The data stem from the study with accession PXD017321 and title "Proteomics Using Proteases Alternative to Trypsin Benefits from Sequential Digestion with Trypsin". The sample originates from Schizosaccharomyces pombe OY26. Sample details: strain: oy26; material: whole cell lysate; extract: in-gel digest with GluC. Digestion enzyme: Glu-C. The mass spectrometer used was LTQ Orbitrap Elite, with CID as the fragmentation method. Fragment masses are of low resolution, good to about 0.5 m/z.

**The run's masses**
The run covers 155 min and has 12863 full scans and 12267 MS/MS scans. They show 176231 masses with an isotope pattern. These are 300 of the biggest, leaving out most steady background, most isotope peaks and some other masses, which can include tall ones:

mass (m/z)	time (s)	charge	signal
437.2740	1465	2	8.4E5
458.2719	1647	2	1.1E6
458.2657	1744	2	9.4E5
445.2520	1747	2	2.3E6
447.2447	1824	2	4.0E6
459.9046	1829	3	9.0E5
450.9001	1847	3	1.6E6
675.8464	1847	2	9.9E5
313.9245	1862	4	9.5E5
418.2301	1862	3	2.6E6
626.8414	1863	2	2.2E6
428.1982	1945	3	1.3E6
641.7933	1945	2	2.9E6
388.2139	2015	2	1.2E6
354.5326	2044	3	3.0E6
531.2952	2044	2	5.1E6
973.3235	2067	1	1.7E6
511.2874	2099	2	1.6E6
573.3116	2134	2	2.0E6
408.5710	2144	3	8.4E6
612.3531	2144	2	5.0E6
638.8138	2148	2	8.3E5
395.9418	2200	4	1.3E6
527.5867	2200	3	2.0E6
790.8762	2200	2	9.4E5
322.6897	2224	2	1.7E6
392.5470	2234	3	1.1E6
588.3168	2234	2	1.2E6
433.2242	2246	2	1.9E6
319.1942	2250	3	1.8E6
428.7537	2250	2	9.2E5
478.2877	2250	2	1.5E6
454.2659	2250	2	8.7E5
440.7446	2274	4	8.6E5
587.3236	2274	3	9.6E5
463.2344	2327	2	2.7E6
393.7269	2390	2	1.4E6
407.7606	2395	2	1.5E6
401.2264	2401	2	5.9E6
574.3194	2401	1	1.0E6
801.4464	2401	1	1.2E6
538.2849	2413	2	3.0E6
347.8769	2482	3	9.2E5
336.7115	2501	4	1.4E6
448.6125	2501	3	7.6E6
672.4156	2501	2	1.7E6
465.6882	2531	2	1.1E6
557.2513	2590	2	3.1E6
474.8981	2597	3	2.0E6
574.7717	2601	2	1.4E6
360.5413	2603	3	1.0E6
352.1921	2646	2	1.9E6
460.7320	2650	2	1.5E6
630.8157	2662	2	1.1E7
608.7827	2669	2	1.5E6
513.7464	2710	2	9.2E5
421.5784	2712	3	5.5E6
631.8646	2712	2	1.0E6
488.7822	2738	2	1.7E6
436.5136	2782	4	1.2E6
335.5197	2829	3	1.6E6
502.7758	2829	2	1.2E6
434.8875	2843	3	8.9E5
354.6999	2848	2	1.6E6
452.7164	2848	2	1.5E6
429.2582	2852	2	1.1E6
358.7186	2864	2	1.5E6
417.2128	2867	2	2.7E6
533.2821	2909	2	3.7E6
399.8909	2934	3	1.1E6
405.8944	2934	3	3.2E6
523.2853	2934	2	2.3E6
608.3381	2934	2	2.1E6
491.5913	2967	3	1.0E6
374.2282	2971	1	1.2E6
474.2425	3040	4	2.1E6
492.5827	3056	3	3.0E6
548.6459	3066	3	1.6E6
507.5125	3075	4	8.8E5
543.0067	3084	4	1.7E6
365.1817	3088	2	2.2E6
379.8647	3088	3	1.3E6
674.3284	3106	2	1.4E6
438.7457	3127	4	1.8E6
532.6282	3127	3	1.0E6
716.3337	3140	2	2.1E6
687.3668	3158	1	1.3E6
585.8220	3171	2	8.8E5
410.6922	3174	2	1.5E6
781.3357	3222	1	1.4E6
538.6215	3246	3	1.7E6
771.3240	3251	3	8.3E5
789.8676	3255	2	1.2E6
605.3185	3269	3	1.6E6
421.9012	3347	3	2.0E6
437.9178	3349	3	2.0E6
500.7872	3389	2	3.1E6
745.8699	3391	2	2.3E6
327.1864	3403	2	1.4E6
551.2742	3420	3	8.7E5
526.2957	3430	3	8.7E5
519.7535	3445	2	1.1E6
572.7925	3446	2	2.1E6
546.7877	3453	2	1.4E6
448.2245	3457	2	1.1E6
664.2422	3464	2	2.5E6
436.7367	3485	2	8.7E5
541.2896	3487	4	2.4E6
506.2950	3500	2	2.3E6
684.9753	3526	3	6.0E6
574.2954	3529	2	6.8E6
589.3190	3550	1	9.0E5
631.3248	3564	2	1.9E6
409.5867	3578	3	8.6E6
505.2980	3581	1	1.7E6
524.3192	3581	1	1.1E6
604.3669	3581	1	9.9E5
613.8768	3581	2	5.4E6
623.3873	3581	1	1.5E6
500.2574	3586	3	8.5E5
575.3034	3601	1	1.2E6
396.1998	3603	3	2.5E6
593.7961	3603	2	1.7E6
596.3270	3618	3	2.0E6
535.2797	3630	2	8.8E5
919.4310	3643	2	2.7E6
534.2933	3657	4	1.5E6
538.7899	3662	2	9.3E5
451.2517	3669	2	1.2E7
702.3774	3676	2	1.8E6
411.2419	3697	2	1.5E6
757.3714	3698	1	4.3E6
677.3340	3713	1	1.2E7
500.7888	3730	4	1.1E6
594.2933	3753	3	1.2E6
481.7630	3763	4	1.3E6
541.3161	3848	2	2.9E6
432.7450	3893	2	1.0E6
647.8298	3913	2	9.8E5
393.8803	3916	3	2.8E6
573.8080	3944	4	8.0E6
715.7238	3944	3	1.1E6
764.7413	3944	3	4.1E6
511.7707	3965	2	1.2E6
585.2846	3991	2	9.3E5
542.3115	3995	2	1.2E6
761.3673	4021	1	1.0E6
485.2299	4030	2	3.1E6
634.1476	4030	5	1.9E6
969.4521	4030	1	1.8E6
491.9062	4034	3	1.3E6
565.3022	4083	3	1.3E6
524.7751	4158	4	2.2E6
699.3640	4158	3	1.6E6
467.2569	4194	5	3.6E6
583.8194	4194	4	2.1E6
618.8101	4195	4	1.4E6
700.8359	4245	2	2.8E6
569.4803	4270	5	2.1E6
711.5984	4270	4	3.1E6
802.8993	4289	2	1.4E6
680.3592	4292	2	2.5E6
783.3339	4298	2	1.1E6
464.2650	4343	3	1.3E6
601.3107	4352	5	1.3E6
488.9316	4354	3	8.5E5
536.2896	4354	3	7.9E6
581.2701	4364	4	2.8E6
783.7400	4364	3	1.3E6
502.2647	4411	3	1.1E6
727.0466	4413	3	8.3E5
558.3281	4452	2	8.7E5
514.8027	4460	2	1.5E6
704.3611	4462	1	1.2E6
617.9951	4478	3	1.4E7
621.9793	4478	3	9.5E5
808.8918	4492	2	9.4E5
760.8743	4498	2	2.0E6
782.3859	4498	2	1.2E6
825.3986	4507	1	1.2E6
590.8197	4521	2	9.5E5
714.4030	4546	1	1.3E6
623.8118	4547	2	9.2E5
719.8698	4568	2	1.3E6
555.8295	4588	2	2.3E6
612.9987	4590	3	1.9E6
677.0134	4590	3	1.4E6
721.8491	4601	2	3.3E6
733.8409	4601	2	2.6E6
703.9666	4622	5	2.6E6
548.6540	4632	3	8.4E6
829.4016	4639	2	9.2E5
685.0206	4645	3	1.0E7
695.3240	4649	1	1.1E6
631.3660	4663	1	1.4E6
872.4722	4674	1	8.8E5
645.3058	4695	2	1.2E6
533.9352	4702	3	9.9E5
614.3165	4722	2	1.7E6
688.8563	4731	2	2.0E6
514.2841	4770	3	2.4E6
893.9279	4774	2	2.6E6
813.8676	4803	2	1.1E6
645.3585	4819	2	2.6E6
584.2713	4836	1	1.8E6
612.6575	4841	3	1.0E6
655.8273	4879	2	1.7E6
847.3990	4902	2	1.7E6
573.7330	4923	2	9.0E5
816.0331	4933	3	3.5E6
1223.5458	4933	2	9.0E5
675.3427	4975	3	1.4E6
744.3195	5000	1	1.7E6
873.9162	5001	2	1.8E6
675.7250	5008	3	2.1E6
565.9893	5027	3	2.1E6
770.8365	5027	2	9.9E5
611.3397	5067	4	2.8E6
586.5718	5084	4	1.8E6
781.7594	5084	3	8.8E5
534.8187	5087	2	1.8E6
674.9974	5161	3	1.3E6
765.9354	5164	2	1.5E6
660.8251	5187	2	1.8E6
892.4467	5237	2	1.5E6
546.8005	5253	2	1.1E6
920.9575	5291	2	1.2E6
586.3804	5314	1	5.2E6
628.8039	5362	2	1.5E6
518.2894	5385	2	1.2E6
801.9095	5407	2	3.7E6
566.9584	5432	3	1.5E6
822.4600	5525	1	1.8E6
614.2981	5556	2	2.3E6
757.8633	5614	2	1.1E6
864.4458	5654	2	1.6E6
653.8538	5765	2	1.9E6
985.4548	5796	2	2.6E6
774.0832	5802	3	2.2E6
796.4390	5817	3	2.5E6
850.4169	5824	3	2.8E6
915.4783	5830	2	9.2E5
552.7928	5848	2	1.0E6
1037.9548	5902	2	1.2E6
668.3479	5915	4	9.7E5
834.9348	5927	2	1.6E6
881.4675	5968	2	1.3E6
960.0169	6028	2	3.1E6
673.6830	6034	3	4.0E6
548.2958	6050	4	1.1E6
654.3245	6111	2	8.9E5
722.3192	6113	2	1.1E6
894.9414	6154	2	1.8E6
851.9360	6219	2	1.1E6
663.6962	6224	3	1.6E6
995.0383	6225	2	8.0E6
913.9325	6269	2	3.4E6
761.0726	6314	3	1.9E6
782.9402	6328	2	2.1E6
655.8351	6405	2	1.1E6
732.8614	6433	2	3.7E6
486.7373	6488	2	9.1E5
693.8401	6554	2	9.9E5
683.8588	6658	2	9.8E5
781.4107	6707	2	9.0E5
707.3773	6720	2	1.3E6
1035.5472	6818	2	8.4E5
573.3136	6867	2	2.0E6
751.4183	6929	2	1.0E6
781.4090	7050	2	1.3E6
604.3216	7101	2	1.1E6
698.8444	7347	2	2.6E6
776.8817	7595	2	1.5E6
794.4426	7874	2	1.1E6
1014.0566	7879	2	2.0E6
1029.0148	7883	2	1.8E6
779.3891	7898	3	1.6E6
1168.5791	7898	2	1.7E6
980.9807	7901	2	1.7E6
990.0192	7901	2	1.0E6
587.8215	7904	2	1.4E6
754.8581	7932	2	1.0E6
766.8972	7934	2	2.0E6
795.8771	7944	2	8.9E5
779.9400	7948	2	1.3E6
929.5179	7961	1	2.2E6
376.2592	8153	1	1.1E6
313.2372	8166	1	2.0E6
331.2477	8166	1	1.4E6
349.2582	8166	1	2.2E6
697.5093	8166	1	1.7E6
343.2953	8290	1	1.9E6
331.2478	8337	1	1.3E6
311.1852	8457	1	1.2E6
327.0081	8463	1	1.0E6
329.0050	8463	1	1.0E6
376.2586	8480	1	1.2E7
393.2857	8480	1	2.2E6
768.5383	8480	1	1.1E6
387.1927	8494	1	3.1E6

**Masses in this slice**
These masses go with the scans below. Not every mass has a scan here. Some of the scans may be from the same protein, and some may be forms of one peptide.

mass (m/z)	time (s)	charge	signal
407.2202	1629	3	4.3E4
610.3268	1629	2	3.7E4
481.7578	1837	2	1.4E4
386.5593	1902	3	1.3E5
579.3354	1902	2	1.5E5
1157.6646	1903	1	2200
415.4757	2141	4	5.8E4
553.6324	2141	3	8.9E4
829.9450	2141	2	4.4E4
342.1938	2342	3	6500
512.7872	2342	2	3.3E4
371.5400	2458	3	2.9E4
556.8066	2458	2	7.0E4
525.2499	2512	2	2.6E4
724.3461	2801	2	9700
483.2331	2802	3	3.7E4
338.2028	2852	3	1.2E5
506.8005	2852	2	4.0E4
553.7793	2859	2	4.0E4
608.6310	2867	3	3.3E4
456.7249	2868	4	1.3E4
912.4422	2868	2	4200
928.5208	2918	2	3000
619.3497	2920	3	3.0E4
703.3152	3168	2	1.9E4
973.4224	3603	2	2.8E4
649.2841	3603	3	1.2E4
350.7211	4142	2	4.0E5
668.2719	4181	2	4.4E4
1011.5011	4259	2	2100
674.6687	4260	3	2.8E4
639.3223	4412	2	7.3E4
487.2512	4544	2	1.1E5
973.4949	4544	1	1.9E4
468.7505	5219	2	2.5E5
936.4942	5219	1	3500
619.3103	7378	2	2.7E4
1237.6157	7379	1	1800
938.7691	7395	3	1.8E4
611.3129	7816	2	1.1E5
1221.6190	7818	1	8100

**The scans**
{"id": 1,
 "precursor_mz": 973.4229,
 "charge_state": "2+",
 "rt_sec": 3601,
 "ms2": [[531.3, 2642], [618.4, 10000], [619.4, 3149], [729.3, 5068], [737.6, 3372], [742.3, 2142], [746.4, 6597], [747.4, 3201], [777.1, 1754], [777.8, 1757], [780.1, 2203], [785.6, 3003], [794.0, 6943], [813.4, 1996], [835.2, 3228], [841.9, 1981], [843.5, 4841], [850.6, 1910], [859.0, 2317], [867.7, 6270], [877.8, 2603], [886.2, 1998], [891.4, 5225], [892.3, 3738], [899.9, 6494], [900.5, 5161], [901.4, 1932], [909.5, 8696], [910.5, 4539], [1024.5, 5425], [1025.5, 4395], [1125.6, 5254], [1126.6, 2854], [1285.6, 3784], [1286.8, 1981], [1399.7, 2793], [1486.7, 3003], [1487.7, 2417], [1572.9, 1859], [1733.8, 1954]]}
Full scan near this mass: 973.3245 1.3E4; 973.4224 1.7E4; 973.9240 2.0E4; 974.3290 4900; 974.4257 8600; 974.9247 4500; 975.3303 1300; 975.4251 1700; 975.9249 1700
Top hit: LVSC(+57.02)SNC(+57.02)TDYQSRNLE, 0.99
Fragment assignments: 531.3 = y4 | 618.4 = y5 +S | 746.4 = y6 +Q | 909.5 = y7 +Y | 1024.5 = y8 +D | 1125.6 = y9 +T | 1285.6 = y10 +C(+57.02) | 1399.7 = y11 +N | 1486.7 = y12 +S | 1733.8 = y14 +SC(+57.02) | 867.7 = y14++ | 843.5 = b14++ | 619.4 = y5 isotope | 747.4 = y6 isotope | 910.5 = y7 isotope | 1025.5 = y8 isotope | 1126.6 = y9 isotope | 1286.8 = y10 isotope | 1487.7 = y12 isotope

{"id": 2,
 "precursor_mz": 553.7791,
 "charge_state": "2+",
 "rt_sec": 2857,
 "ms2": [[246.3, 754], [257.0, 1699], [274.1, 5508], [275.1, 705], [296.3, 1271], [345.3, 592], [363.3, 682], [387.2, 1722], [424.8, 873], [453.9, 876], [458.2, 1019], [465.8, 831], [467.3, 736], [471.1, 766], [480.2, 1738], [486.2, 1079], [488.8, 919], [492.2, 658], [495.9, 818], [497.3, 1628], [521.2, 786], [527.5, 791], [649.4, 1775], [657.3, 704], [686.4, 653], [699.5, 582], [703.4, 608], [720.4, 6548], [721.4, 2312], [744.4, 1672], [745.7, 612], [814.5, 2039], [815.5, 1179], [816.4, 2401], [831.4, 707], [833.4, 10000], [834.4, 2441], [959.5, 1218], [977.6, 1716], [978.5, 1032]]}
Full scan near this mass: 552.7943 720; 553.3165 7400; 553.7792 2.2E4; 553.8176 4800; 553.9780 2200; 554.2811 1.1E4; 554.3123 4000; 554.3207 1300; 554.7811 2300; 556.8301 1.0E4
Top hit: LC(+57.02)IAKASSQE, 0.99
Fragment assignments: 363.3 = y3 +SQE | 521.2 = y5 +AS | 649.4 = y6 +K | 720.4 = y7 +A | 833.4 = y8 +I | 497.3 = y9++ +C(+57.02) | 274.1 = b2 +LC(+57.02) | 387.2 = b3 +I | 458.2 = b4 +A | 657.3 = b6 +KA | 744.4 = b7 +S | 831.4 = b8 +S | 959.5 = b9 +Q | 480.2 = b9++ | 703.4 = y7-NH3 | 816.4 = y8-NH3 | 257.0 = b2-NH3 | 814.5 = b8-NH3 | 721.4 = y7 isotope | 815.5 = b8-NH3 isotope | 834.4 = y8 isotope

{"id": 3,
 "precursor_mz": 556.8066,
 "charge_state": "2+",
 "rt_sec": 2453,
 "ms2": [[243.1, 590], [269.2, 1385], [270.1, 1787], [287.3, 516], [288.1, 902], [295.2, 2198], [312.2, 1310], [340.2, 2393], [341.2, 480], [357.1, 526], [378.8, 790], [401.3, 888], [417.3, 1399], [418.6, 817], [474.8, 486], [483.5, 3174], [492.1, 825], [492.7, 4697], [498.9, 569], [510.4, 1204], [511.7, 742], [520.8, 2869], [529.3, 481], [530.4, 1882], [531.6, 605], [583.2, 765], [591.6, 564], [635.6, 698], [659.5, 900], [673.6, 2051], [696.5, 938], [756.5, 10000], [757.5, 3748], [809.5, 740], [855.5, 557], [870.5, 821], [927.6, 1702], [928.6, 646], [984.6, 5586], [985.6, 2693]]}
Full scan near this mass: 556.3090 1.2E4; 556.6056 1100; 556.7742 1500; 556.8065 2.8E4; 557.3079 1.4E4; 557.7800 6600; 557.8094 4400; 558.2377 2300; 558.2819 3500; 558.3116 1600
Top hit: KGGNPEIIRE, 0.99
Fragment assignments: 417.3 = y3 +IRE | 530.4 = y4 +I | 659.5 = y5 +E | 756.5 = y6 +P | 378.8 = y6++ | 870.5 = y7 +N | 927.6 = y8 +G | 984.6 = y9 +G | 492.7 = y9++ | 243.1 = b3 +KGG | 357.1 = b4 +N | 696.5 = b7 +PEI | 809.5 = b8 +I | 483.5 = b9++ +R | 287.3 = y2-NH3 | 340.2 = b4-NH3 | 757.5 = y6 isotope | 928.6 = y8 isotope | 985.6 = y9 isotope

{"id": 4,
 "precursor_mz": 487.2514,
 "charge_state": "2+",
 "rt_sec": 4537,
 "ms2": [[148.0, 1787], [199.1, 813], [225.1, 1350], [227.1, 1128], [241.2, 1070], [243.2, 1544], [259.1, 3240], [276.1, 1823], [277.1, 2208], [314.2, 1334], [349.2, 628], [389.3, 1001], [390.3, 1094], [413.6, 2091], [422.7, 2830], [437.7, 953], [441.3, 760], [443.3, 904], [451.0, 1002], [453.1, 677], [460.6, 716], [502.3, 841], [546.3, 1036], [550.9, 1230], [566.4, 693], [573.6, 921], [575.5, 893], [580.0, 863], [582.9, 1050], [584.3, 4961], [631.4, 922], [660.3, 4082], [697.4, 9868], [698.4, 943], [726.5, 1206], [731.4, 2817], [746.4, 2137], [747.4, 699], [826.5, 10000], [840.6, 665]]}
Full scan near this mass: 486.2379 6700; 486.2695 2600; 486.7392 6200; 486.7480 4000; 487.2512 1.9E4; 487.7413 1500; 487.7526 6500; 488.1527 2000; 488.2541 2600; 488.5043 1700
Top hit: (+42.01)-SLANRIEE, 0.99
Fragment assignments: 148.0 = y1 +E | 277.1 = y2 +E | 390.3 = y3 +I | 546.3 = y4 +R | 660.3 = y5 +N | 731.4 = y6 +A | 422.7 = y7++ +L | 243.2 = b2 +(+42.01)-SL | 314.2 = b3 +A | 584.3 = b5 +NR | 697.4 = b6 +I | 349.2 = b6++ | 826.5 = b7 +E | 259.1 = y2-H2O | 225.1 = b2-H2O | 566.4 = b5-H2O | 698.4 = b6 isotope

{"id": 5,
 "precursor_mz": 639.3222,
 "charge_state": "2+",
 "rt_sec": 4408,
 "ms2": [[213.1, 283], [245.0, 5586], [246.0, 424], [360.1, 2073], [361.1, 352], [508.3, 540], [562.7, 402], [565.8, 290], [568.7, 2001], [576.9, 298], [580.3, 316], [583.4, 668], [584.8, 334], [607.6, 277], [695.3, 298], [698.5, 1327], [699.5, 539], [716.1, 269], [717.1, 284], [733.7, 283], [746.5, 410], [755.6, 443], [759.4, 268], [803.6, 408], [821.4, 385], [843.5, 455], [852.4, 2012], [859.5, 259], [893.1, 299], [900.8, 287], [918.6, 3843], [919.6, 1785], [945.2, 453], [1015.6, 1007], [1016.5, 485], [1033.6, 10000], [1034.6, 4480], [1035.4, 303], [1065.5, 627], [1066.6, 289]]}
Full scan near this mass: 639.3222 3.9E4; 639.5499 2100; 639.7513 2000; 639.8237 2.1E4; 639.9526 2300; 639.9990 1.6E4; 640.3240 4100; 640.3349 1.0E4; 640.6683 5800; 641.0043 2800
Top hit: VLTRLDGYDPE, 0.99
Fragment assignments: 245.0 = y2 +PE | 360.1 = y3 +D | 580.3 = y5 +GY | 695.3 = y6 +D | 1065.5 = y9 +TRL | 213.1 = b2 +VL | 583.4 = b5 +TRL | 698.5 = b6 +D | 755.6 = b7 +G | 918.6 = b8 +Y | 1033.6 = b9 +D | 1015.6 = b9-H2O | 361.1 = y3 isotope | 699.5 = b6 isotope | 919.6 = b8 isotope | 1034.6 = b9 isotope | 1066.6 = y9 isotope

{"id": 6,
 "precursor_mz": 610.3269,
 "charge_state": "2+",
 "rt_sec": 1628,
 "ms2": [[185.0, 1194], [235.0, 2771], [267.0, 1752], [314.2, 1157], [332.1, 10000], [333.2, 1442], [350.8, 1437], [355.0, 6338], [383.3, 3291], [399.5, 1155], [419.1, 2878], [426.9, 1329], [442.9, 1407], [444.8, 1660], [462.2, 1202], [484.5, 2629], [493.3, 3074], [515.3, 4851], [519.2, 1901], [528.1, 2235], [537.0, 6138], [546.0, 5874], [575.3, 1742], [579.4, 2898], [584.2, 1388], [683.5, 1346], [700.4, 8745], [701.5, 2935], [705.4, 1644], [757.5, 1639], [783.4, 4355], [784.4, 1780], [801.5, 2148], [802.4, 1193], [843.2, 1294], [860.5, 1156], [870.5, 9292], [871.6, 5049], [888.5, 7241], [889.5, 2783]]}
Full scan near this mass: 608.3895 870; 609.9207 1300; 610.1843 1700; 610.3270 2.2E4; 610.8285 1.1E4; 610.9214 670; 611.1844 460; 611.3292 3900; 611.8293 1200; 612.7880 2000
Top hit: RVMKGKTSPSE, 0.99
Fragment assignments: 235.0 = y2 +SE | 332.1 = y3 +P | 419.1 = y4 +S | 705.4 = y7 +GKT | 515.3 = b4 | 700.4 = b6 +GK | 350.8 = b6++ | 801.5 = b7 +T | 888.5 = b8 +S | 444.8 = b8++ | 493.3 = b9++ +P | 537.0 = b10++ +S | 783.4 = b7-H2O | 870.5 = b8-H2O | 860.5 = a8 | 701.5 = b6 isotope | 802.4 = b7 isotope | 871.6 = b8-H2O isotope | 889.5 = b8 isotope

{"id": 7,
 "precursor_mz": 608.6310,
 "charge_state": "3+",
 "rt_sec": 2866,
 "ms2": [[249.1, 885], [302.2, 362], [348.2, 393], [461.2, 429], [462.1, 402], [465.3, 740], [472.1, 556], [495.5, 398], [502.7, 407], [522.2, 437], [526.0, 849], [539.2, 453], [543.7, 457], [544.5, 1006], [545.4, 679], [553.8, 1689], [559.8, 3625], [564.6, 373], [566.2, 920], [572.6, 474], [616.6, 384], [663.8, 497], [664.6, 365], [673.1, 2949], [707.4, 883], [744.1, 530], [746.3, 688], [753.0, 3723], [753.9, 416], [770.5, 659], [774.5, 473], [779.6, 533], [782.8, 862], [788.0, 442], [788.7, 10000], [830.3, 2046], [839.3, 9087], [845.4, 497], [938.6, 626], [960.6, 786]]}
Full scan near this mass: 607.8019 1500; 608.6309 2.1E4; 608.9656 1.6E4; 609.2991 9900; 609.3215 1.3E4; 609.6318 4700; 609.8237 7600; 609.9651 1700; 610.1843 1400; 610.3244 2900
Top hit: KKYVHC(+57.02)LNSTLC(+57.02)ATE, 0.98
Fragment assignments: 249.1 = y2 +TE | 465.3 = b7++ | 522.2 = b8++ +N | 616.6 = b10++ +ST | 673.1 = b11++ +L | 753.0 = b12++ +C(+57.02) | 788.7 = b13++ +A | 526.0 = b13+++ | 839.3 = b14++ +T | 559.8 = b14+++ | 302.2 = y3-H2O | 553.8 = b14-H2O+++ | 566.2 = b9++ or y14+++ | 830.3 = b14-H2O++ or b14-NH3++

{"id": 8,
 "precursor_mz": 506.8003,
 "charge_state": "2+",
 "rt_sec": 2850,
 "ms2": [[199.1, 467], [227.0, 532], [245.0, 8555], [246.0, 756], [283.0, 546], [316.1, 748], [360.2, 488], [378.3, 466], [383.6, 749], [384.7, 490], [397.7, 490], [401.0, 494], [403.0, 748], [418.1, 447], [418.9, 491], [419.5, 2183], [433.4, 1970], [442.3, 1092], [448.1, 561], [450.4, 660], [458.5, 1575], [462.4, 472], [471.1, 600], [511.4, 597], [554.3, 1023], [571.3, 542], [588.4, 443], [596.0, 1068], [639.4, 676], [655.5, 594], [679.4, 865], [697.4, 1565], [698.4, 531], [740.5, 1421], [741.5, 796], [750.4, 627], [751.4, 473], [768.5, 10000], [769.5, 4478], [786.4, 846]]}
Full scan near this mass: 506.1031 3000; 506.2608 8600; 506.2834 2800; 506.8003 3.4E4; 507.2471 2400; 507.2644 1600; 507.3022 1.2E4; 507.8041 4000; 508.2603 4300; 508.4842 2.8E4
Top hit: IIRKWAPE, 0.99
Fragment assignments: 245.0 = y2 +PE | 316.1 = y3 +A | 786.4 = y6 +RKW | 511.4 = b4 | 697.4 = b5 +W | 768.5 = b6 +A | 433.4 = b7++ +P | 679.4 = b5-H2O | 750.4 = b6-H2O | 199.1 = a2 | 740.5 = a6 | 698.4 = b5 isotope | 769.5 = b6 isotope

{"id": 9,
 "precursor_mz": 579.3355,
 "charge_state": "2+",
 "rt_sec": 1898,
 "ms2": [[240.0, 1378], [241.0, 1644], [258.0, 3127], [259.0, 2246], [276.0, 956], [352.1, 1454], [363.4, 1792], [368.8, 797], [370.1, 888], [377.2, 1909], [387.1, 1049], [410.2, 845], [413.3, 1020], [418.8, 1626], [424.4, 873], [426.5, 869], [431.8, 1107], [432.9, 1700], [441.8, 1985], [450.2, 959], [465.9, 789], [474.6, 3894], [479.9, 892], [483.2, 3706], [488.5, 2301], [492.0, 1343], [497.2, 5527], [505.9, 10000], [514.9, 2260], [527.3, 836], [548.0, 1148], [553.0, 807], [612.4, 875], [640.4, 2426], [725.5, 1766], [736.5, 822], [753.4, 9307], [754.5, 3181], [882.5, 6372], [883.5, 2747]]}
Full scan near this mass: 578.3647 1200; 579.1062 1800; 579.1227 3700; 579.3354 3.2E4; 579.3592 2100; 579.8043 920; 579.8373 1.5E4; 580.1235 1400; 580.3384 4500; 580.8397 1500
Top hit: RKKNLIEQE, 0.99
Fragment assignments: 276.0 = y2 +QE | 413.3 = b3 +RKK | 527.3 = b4 +N | 640.4 = b5 +L | 753.4 = b6 +I | 882.5 = b7 +E | 505.9 = b8++ +Q | 387.1 = y3-H2O | 736.5 = b6-NH3 | 754.5 = b6 isotope | 883.5 = b7 isotope

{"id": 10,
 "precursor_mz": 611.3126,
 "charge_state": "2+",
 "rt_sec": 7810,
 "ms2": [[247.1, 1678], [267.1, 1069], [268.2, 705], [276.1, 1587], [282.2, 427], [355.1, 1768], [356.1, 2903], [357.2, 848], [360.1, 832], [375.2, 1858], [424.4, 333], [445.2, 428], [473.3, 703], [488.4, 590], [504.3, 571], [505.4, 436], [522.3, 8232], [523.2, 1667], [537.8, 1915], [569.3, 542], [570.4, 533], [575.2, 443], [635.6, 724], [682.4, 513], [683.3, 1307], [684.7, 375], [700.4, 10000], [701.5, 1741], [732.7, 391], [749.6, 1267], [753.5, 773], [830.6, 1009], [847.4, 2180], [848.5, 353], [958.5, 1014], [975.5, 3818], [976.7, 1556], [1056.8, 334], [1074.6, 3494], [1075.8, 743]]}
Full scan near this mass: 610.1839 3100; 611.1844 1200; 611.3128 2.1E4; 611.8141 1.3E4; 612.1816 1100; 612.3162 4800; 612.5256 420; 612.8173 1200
Top hit: MLDINLFQVE, 0.99
Fragment assignments: 247.1 = y2 +VE | 375.2 = y3 +Q | 522.3 = y4 +F | 749.6 = y6 +NL | 360.1 = b3 +MLD | 473.3 = b4 +I | 700.4 = b6 +NL | 847.4 = b7 +F | 975.5 = b8 +Q | 1074.6 = b9 +V | 504.3 = y4-H2O | 569.3 = b5-H2O | 682.4 = b6-H2O | 683.3 = b6-NH3 | 958.5 = b8-NH3 | 445.2 = a4 | 523.2 = y4 isotope | 701.5 = b6 isotope | 848.5 = b7 isotope

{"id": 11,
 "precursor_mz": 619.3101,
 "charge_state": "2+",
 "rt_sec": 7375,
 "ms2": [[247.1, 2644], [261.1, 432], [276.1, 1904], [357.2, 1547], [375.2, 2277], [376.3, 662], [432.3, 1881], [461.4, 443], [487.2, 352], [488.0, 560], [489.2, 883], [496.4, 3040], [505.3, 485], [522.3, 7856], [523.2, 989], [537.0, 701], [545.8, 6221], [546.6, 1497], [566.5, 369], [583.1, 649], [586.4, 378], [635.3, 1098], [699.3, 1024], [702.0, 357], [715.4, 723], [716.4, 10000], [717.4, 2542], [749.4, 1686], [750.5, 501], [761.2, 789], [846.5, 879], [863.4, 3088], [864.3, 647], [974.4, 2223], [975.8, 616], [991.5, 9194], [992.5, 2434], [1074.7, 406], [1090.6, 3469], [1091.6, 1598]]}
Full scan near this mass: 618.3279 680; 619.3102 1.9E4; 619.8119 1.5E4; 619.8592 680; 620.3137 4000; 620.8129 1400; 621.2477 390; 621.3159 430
Compared with scan 10, this peptide measures about 16.00 Da heavier. Recurring here: scan 10's y2, y3, y4 and y6. Shifted by that mass: that scan's b4 to 489.2, b6 to 716.4, b7 to 863.4, b8 to 991.5.
Top hit: M(+15.99)LDINLFQVE, 0.95
Fragment assignments: 247.1 = y2 +VE | 375.2 = y3 +Q | 522.3 = y4 +F | 635.3 = y5 +L | 749.4 = y6 +N | 1090.6 = y9 +LDI | 261.1 = b2 +M(+15.99)L | 489.2 = b4 +DI | 716.4 = b6 +NL | 863.4 = b7 +F | 991.5 = b8 +Q | 357.2 = y3-H2O | 505.3 = y4-NH3 | 586.4 = b5-NH3 | 699.3 = b6-NH3 | 846.5 = b7-NH3 | 974.4 = b8-NH3 | 523.2 = y4 isotope | 717.4 = b6 isotope | 750.5 = y6 isotope | 864.3 = b7 isotope | 992.5 = b8 isotope | 1091.6 = y9 isotope

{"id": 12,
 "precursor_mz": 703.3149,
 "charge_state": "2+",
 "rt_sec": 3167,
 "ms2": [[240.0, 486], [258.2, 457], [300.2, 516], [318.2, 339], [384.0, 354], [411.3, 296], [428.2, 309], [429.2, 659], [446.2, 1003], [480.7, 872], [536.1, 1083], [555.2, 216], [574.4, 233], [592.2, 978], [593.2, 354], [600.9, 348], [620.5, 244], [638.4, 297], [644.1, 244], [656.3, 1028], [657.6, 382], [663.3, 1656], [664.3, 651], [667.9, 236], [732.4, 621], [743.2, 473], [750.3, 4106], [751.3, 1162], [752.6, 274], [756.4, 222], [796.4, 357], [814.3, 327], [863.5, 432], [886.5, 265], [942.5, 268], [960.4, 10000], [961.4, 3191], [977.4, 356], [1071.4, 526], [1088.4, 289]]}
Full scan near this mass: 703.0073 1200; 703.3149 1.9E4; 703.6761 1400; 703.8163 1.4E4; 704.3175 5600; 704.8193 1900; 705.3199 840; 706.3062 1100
Top hit: TSEQPISAYHSGE, 0.99
Fragment assignments: 592.2 = y5 | 663.3 = y6 +A | 750.3 = y7 +S | 863.5 = y8 +I | 960.4 = y9 +P | 480.7 = y9++ | 1088.4 = y10 +Q | 318.2 = b3 +TSE | 446.2 = b4 +Q | 656.3 = b6 +PI | 814.3 = b8 +SA | 977.4 = b9 +Y | 732.4 = y7-H2O | 942.5 = y9-H2O | 1071.4 = y10-NH3 | 300.2 = b3-H2O | 428.2 = b4-H2O | 638.4 = b6-H2O | 796.4 = b8-H2O | 593.2 = y5 isotope | 664.3 = y6 isotope | 751.3 = y7 isotope | 961.4 = y9 isotope

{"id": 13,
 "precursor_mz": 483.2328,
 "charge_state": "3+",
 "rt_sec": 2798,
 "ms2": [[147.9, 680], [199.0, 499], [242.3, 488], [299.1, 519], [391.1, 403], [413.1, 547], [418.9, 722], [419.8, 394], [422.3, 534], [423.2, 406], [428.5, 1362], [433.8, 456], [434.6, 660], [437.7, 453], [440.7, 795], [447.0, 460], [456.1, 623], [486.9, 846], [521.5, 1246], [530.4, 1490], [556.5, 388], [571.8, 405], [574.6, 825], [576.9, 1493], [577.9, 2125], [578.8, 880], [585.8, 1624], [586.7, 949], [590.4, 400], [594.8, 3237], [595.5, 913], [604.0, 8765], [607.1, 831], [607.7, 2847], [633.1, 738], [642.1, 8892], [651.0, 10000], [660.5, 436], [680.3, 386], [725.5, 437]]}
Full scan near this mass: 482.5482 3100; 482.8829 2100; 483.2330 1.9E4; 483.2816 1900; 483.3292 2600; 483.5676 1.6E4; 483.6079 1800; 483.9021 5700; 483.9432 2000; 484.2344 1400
Top hit: AGLPTKMRGEDGSE, 0.98
Fragment assignments: 147.9 = y1 +E | 604.0 = y11++ | 660.5 = y12++ +L | 242.3 = b3 +AGL | 428.5 = b8++ | 521.5 = b10++ +GE | 607.7 = b12++ +DG | 651.0 = b13++ +S | 594.8 = y11-H2O++ | 422.3 = b5-H2O | 642.1 = b13-H2O++

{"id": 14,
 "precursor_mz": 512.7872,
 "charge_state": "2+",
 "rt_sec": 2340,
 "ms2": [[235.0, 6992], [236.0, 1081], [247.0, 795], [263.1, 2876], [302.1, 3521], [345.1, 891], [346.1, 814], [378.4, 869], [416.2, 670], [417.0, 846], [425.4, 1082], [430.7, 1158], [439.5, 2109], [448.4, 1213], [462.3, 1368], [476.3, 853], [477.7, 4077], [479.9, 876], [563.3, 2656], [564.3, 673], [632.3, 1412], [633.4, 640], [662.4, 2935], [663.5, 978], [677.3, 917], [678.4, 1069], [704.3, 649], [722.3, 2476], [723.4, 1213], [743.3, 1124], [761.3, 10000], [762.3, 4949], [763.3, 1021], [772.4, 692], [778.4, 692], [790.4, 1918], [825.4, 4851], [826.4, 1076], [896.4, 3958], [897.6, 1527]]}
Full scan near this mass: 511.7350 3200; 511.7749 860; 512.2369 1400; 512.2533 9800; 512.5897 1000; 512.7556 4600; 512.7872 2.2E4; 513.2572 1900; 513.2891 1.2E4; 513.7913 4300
Top hit: KAYVSKLSE, 0.99
Fragment assignments: 235.0 = y2 +SE | 476.3 = y4 +KL | 563.3 = y5 +S | 662.4 = y6 +V | 825.4 = y7 +Y | 896.4 = y8 +A | 462.3 = b4 | 677.3 = b6 +SK | 790.4 = b7 +L | 345.1 = b3-H2O | 772.4 = b7-H2O | 564.3 = y5 isotope | 663.5 = y6 isotope | 826.4 = y7 isotope | 897.6 = y8 isotope

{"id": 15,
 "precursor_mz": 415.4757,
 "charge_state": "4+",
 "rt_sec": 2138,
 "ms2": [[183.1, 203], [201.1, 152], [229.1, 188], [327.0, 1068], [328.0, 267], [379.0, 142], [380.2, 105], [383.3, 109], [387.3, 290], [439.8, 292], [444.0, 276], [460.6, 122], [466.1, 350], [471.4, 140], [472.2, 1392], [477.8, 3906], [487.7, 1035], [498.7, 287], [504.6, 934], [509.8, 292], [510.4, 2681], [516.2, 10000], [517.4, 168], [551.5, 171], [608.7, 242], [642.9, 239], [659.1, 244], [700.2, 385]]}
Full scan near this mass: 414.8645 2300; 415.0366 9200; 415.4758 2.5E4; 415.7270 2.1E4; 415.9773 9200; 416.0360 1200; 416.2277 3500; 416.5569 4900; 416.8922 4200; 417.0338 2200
Top hit: LDNTNKSINRVQKE, 0.99
Fragment assignments: 487.7 = y8++ | 477.8 = y12+++ | 516.2 = y13+++ +D | 444.0 = b4 | 504.6 = b13+++

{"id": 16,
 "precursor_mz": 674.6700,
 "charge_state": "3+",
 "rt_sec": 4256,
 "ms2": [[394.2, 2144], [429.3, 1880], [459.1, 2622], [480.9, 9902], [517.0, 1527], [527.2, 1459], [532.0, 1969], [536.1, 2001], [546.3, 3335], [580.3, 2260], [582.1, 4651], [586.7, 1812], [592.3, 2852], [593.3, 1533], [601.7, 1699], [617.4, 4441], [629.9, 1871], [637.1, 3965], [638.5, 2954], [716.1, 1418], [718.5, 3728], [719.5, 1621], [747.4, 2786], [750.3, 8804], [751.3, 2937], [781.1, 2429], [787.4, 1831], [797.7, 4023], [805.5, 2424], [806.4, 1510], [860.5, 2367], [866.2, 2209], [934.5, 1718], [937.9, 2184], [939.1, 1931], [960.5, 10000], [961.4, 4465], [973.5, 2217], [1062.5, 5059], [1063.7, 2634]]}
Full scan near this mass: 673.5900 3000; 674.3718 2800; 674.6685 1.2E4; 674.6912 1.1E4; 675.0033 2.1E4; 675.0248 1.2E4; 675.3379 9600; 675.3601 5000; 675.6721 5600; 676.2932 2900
Relative to scan 12, this peptide measures about 616.37 Da heavier. The peaks in common include scan 12's y5, y7, y9 and y9++. Shifted by that mass: that scan's b3 to 934.5 (b8 here), b4 to 1062.5 (b9 here).
Top hit: RYLIATSEQPISAYHSGE, 0.99
Fragment assignments: 429.3 = y4 | 592.3 = y5 +Y | 750.3 = y7 +SA | 960.5 = y9 +PI | 480.9 = y9++ | 546.3 = b4 | 617.4 = b5 +A | 718.5 = b6 +T | 805.5 = b7 +S | 934.5 = b8 +E | 1062.5 = b9 +Q | 532.0 = b9++ | 580.3 = b10++ +P | 637.1 = b11++ +I | 716.1 = b13++ +SA | 797.7 = b14++ +Y | 866.2 = b15++ +H | 937.9 = b17++ +SG | 787.4 = b7-H2O | 719.5 = b6 isotope | 751.3 = y7 isotope | 806.4 = b7 isotope | 961.4 = y9 isotope | 1063.7 = b9 isotope

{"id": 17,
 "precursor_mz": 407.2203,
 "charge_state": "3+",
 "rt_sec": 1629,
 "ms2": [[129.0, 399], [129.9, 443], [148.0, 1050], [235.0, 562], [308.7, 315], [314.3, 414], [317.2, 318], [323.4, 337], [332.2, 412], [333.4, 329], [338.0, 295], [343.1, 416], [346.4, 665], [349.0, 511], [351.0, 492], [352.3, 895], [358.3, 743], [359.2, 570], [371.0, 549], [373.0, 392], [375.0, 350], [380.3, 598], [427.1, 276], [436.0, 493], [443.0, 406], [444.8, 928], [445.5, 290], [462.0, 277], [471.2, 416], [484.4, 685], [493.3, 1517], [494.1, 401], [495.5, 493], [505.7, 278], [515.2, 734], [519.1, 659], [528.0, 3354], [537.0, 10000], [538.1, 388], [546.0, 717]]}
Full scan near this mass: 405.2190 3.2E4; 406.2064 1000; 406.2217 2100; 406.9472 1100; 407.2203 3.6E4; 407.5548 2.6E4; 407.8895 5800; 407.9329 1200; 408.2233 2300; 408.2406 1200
The same neutral mass as scan 6, at another charge and at about the same time. Recurring here: that scan's b4, b8++, b9++, b10++, y2 and y3.
Top hit: RVMKGKTSPSE, 0.99
Fragment assignments: 148.0 = y1 +E | 235.0 = y2 +S | 332.2 = y3 +P | 515.2 = b4 | 444.8 = b8++ | 493.3 = b9++ +P | 537.0 = b10++ +S | 528.0 = b10-H2O++ | 352.3 = b10-H2O+++

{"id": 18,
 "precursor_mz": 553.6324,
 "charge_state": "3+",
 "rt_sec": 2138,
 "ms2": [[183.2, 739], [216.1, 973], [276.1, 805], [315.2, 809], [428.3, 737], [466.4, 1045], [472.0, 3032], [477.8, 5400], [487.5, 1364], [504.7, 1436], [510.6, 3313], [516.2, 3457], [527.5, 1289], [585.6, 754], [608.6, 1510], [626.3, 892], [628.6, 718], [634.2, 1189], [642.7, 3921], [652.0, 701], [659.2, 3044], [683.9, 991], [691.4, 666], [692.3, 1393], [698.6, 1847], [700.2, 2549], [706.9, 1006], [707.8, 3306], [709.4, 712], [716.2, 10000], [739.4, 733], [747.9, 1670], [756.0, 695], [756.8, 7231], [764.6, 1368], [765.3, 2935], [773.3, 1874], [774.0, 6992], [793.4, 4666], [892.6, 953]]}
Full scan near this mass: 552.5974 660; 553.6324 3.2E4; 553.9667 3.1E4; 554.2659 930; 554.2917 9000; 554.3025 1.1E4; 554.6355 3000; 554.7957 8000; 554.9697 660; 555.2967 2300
The same neutral mass as scan 15, in a different charge state and at about the same time. Recurring here: that scan's b13+++, y8++, y12+++ and y13+++.
Top hit: LDNTNKSINRVQKE, 0.99
Fragment assignments: 276.1 = y2 +KE | 659.2 = y5 +RVQ | 487.5 = y8++ +SIN | 608.6 = y10++ +NK | 716.2 = y12++ +NT | 477.8 = y12+++ | 516.2 = y13+++ +D | 628.6 = b11++ | 692.3 = b12++ +Q | 756.8 = b13++ +K | 504.7 = b13+++ | 706.9 = y12-H2O++ | 683.9 = b12-NH3++ or b12-H2O++ | 773.3 = y6 or b7

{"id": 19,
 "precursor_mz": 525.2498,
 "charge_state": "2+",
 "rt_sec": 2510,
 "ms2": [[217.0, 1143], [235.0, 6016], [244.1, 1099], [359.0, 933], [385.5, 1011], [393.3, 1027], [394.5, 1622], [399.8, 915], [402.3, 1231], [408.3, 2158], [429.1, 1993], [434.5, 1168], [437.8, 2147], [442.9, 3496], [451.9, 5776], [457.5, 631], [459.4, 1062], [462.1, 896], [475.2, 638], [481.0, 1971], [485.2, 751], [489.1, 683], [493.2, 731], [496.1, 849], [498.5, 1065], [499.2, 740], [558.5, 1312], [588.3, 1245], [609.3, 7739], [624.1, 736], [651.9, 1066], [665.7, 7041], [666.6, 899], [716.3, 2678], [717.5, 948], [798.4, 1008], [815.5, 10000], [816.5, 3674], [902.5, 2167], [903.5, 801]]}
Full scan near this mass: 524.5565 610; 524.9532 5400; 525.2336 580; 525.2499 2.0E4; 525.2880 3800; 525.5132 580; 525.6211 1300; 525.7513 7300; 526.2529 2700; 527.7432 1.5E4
Top hit: C(+57.02)GKIEQVSE, 0.99
Fragment assignments: 235.0 = y2 +SE | 462.1 = y4 +QV | 588.3 = b5 | 716.3 = b6 +Q | 815.5 = b7 +V | 902.5 = b8 +S | 451.9 = b8++ | 217.0 = y2-H2O | 798.4 = b7-NH3 | 717.5 = b6 isotope | 816.5 = b7 isotope | 903.5 = b8 isotope

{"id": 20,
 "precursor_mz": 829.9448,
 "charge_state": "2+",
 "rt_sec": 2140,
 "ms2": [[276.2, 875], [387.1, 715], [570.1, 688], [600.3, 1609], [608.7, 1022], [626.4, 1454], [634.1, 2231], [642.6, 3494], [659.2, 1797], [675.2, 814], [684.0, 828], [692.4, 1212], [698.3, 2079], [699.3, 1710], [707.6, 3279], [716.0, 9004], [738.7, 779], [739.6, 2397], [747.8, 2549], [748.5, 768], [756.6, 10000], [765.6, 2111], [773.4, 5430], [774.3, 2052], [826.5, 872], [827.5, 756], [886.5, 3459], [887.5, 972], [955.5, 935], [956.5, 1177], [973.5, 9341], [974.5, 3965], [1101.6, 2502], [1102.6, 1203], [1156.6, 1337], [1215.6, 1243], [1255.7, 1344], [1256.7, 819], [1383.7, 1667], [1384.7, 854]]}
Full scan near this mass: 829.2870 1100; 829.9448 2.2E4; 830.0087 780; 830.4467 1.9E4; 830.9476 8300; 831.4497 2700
Same neutral mass as scan 18, at another charge and at about the same time. The peaks in common include scan 18's b12++, b13++, y2, y10++ and y12++.
Top hit: LDNTNKSINRVQKE, 0.99
Fragment assignments: 276.2 = y2 +KE | 773.4 = y6 | 886.5 = y7 +I | 973.5 = y8 +S | 1101.6 = y9 +K | 1215.6 = y10 +N | 608.7 = y10++ | 716.0 = y12++ +NT | 1156.6 = b10 | 1255.7 = b11 +V | 1383.7 = b12 +Q | 692.4 = b12++ | 756.6 = b13++ +K | 955.5 = y8-H2O | 956.5 = y8-NH3 | 659.2 = y11++ or y5 | 774.3 = y6 isotope | 887.5 = y7 isotope | 974.5 = y8 isotope | 1102.6 = y9 isotope | 1256.7 = b11 isotope | 1384.7 = b12 isotope

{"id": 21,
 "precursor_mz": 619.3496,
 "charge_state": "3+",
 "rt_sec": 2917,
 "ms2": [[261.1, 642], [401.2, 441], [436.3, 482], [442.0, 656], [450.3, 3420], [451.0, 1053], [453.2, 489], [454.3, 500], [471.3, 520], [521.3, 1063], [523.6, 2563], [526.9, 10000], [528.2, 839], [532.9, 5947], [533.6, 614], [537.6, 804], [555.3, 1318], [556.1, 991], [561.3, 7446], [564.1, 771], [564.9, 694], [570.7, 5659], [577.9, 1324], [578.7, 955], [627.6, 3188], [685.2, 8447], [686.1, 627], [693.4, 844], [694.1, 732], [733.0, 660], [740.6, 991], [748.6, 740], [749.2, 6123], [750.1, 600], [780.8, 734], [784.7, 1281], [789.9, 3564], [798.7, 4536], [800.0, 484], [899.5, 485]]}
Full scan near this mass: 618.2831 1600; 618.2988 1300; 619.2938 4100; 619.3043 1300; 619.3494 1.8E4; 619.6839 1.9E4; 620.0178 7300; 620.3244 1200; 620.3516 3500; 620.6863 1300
Top hit: SQRKRGADVGVVDKVIE, 0.99
Fragment assignments: 261.1 = y2 +IE | 401.2 = y7++ | 899.5 = b8 | 450.3 = b8++ | 577.9 = b11++ +VGV | 627.6 = b12++ +V | 685.2 = b13++ +D | 749.2 = b14++ +K | 798.7 = b15++ +V | 532.9 = b15+++ | 570.7 = b16+++ +I | 471.3 = y4-NH3 | 528.2 = b10++ or y10-H2O++

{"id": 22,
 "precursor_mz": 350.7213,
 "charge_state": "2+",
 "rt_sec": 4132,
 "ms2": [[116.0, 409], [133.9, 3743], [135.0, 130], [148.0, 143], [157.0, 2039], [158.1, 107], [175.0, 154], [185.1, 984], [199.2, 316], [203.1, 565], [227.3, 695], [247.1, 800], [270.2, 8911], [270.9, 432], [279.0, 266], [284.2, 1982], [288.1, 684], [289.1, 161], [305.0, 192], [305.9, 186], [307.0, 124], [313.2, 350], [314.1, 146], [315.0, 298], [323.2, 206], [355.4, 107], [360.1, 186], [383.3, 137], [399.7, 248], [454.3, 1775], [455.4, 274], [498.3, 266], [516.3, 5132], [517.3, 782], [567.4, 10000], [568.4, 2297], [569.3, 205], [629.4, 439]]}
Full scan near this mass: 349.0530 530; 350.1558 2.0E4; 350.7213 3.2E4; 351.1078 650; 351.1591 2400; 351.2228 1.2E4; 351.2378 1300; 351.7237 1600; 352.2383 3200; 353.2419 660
Top hit: no peptide assigned

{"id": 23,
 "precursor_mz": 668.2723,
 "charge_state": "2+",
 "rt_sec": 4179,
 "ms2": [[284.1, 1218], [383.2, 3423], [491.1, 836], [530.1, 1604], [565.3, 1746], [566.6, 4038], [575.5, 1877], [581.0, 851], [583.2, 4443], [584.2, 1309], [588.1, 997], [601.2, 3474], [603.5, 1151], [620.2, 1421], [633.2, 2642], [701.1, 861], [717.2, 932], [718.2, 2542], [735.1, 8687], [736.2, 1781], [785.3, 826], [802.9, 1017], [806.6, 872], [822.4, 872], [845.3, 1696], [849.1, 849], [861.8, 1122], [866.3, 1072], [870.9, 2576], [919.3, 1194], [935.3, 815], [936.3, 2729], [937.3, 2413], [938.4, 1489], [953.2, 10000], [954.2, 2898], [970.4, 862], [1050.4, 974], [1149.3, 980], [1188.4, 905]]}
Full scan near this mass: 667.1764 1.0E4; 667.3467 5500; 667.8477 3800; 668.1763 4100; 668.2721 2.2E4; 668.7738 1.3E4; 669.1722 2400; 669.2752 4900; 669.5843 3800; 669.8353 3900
Top hit: SVPVSMDEDNNE, 0.99
Fragment assignments: 491.1 = y4 | 620.2 = y5 +E | 735.1 = y6 +D | 866.3 = y7 +M | 953.2 = y8 +S | 1149.3 = y10 +PV | 284.1 = b3 +SVP | 383.2 = b4 +V | 601.2 = b6 +SM | 845.3 = b8 +DE | 1188.4 = b11 +DNN | 717.2 = y6-H2O | 583.2 = b6-H2O | 584.2 = b6-H2O isotope | 736.2 = y6 isotope | 954.2 = y8 isotope

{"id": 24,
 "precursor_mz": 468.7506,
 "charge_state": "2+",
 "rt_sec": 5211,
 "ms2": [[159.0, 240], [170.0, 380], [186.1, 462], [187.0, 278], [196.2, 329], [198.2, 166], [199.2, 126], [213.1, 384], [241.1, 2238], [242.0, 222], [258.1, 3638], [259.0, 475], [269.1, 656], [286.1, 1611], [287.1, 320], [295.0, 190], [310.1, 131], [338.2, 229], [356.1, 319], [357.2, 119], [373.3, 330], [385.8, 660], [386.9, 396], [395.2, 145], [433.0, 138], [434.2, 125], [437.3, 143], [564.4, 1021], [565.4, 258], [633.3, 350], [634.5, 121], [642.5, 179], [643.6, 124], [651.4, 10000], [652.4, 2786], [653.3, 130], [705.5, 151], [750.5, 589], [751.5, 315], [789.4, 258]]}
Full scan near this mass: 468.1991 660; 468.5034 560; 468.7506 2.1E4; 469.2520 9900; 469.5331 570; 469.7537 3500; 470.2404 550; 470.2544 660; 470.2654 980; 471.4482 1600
Top hit: WVSLRFE, 0.99
Fragment assignments: 564.4 = y4 | 651.4 = y5 +S | 750.5 = y6 +V | 286.1 = b2 +WV | 373.3 = b3 +S | 789.4 = b6 +LRF | 633.3 = y5-H2O | 258.1 = a2 | 565.4 = y4 isotope | 652.4 = y5 isotope | 751.5 = y6 isotope

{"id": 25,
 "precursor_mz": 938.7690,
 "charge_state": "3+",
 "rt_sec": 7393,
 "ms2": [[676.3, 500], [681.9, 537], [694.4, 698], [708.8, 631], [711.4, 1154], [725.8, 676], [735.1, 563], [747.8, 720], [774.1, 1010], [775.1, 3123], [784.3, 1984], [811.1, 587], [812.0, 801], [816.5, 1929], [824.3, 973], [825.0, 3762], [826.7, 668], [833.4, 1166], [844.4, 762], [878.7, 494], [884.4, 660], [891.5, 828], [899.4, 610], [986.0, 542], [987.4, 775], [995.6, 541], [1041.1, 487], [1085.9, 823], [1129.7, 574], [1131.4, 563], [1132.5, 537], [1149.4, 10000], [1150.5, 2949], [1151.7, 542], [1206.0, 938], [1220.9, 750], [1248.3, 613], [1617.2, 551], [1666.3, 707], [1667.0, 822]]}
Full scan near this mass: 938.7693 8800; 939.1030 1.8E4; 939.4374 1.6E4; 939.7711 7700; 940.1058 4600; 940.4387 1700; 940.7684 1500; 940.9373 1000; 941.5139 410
Top hit: MLNVVSSIGNIVHDSVPVSMDEDNNE, 0.60; none of these, 0.40
Fragment assignments: 735.1 = y6 | 1149.4 = y10 | 986.0 = y18++ | 1085.9 = y20++ +SI | 1129.7 = y21++ +S | 844.4 = b8 | 784.3 = b15++ | 833.4 = b16++ +V | 1131.4 = y10-H2O | 891.5 = y16-H2O++ | 884.4 = b9-NH3 | 775.1 = b15-H2O++ | 824.3 = b16-H2O++ | 816.5 = a8 | 1150.5 = y10 isotope

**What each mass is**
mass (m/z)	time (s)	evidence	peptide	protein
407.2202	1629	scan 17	RVMKGKTSPSE	SPAC29E6.06c
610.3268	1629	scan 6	RVMKGKTSPSE	SPAC29E6.06c
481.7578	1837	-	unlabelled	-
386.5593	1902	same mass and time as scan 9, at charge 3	RKKNLIEQE	SPAC29A4.15
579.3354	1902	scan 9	RKKNLIEQE	SPAC29A4.15
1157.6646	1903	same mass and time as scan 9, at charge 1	RKKNLIEQE	SPAC29A4.15
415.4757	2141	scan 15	LDNTNKSINRVQKE	SPAC29A4.15
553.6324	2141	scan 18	LDNTNKSINRVQKE	SPAC29A4.15
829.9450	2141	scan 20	LDNTNKSINRVQKE	SPAC29A4.15
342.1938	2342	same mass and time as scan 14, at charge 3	KAYVSKLSE	erg9
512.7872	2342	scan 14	KAYVSKLSE	erg9
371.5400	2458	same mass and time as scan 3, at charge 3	KGGNPEIIRE	SPAC29A4.15
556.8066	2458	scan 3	KGGNPEIIRE	SPAC29A4.15
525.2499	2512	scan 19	C(+57.02)GKIEQVSE	erg9
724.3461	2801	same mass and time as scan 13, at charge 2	AGLPTKMRGEDGSE	SPAC29E6.06c
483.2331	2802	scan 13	AGLPTKMRGEDGSE	SPAC29E6.06c
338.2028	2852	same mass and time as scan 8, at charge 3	IIRKWAPE	SPAC29A4.15
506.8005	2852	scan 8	IIRKWAPE	SPAC29A4.15
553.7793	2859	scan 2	LC(+57.02)IAKASSQE	SPAC29E6.06c
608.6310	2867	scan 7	KKYVHC(+57.02)LNSTLC(+57.02)ATE	SPAC29A4.15
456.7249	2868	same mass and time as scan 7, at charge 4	KKYVHC(+57.02)LNSTLC(+57.02)ATE	SPAC29A4.15
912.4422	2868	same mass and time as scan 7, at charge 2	KKYVHC(+57.02)LNSTLC(+57.02)ATE	SPAC29A4.15
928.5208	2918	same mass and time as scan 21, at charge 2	SQRKRGADVGVVDKVIE	SPAC29A4.15
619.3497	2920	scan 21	SQRKRGADVGVVDKVIE	SPAC29A4.15
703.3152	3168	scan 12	TSEQPISAYHSGE	SPAC29A4.15
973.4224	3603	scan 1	LVSC(+57.02)SNC(+57.02)TDYQSRNLE	SPAC29A4.15
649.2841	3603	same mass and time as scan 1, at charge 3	LVSC(+57.02)SNC(+57.02)TDYQSRNLE	SPAC29A4.15
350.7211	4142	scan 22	unlabelled	-
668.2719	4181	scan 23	SVPVSMDEDNNE	SPAC29A4.15
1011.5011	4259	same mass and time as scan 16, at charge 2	RYLIATSEQPISAYHSGE	SPAC29A4.15
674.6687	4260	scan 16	RYLIATSEQPISAYHSGE	SPAC29A4.15
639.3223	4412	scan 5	VLTRLDGYDPE	SPAC29A4.15
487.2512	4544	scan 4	(+42.01)-SLANRIEE	erg9
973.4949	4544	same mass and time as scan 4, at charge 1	(+42.01)-SLANRIEE	erg9
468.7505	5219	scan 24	WVSLRFE	SPAC29A4.15
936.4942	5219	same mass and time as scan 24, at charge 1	WVSLRFE	SPAC29A4.15
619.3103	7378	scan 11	M(+15.99)LDINLFQVE	SPAC29A4.15
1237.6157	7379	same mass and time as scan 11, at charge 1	M(+15.99)LDINLFQVE	SPAC29A4.15
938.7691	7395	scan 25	MLNVVSSIGNIVHDSVPVSMDEDNNE (uncertain)	SPAC29A4.15, if the peptide is right
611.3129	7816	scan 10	MLDINLFQVE	SPAC29A4.15
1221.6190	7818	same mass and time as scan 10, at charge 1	MLDINLFQVE	SPAC29A4.15

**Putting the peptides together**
- Scans 1, 3, 5, 7, 8, 9, 10, 11, 12, 15, 16, 18, 20, 21, 23 and 24: 13 peptides of Serine--tRNA ligase, cytoplasmic (SPAC29A4.15, O14018). These scans cover residues 1-37, 42-62, 86-94, 115-134, 149-159, 233-250, 359-374 and 387-401 of its 450 residues. Scan 25 may belong here too.
- Scans 2, 6, 13 and 17: 3 peptides of Probable cysteine--tRNA ligase (SPAC29E6.06c, Q09860). These scans cover residues 604-613, 683-693 and 707-720 of its 754 residues.
- Scans 4, 14 and 19: 3 peptides of Squalene synthase (erg9, P36596). These scans cover residues 2-9, 367-375 and 388-396 of its 460 residues.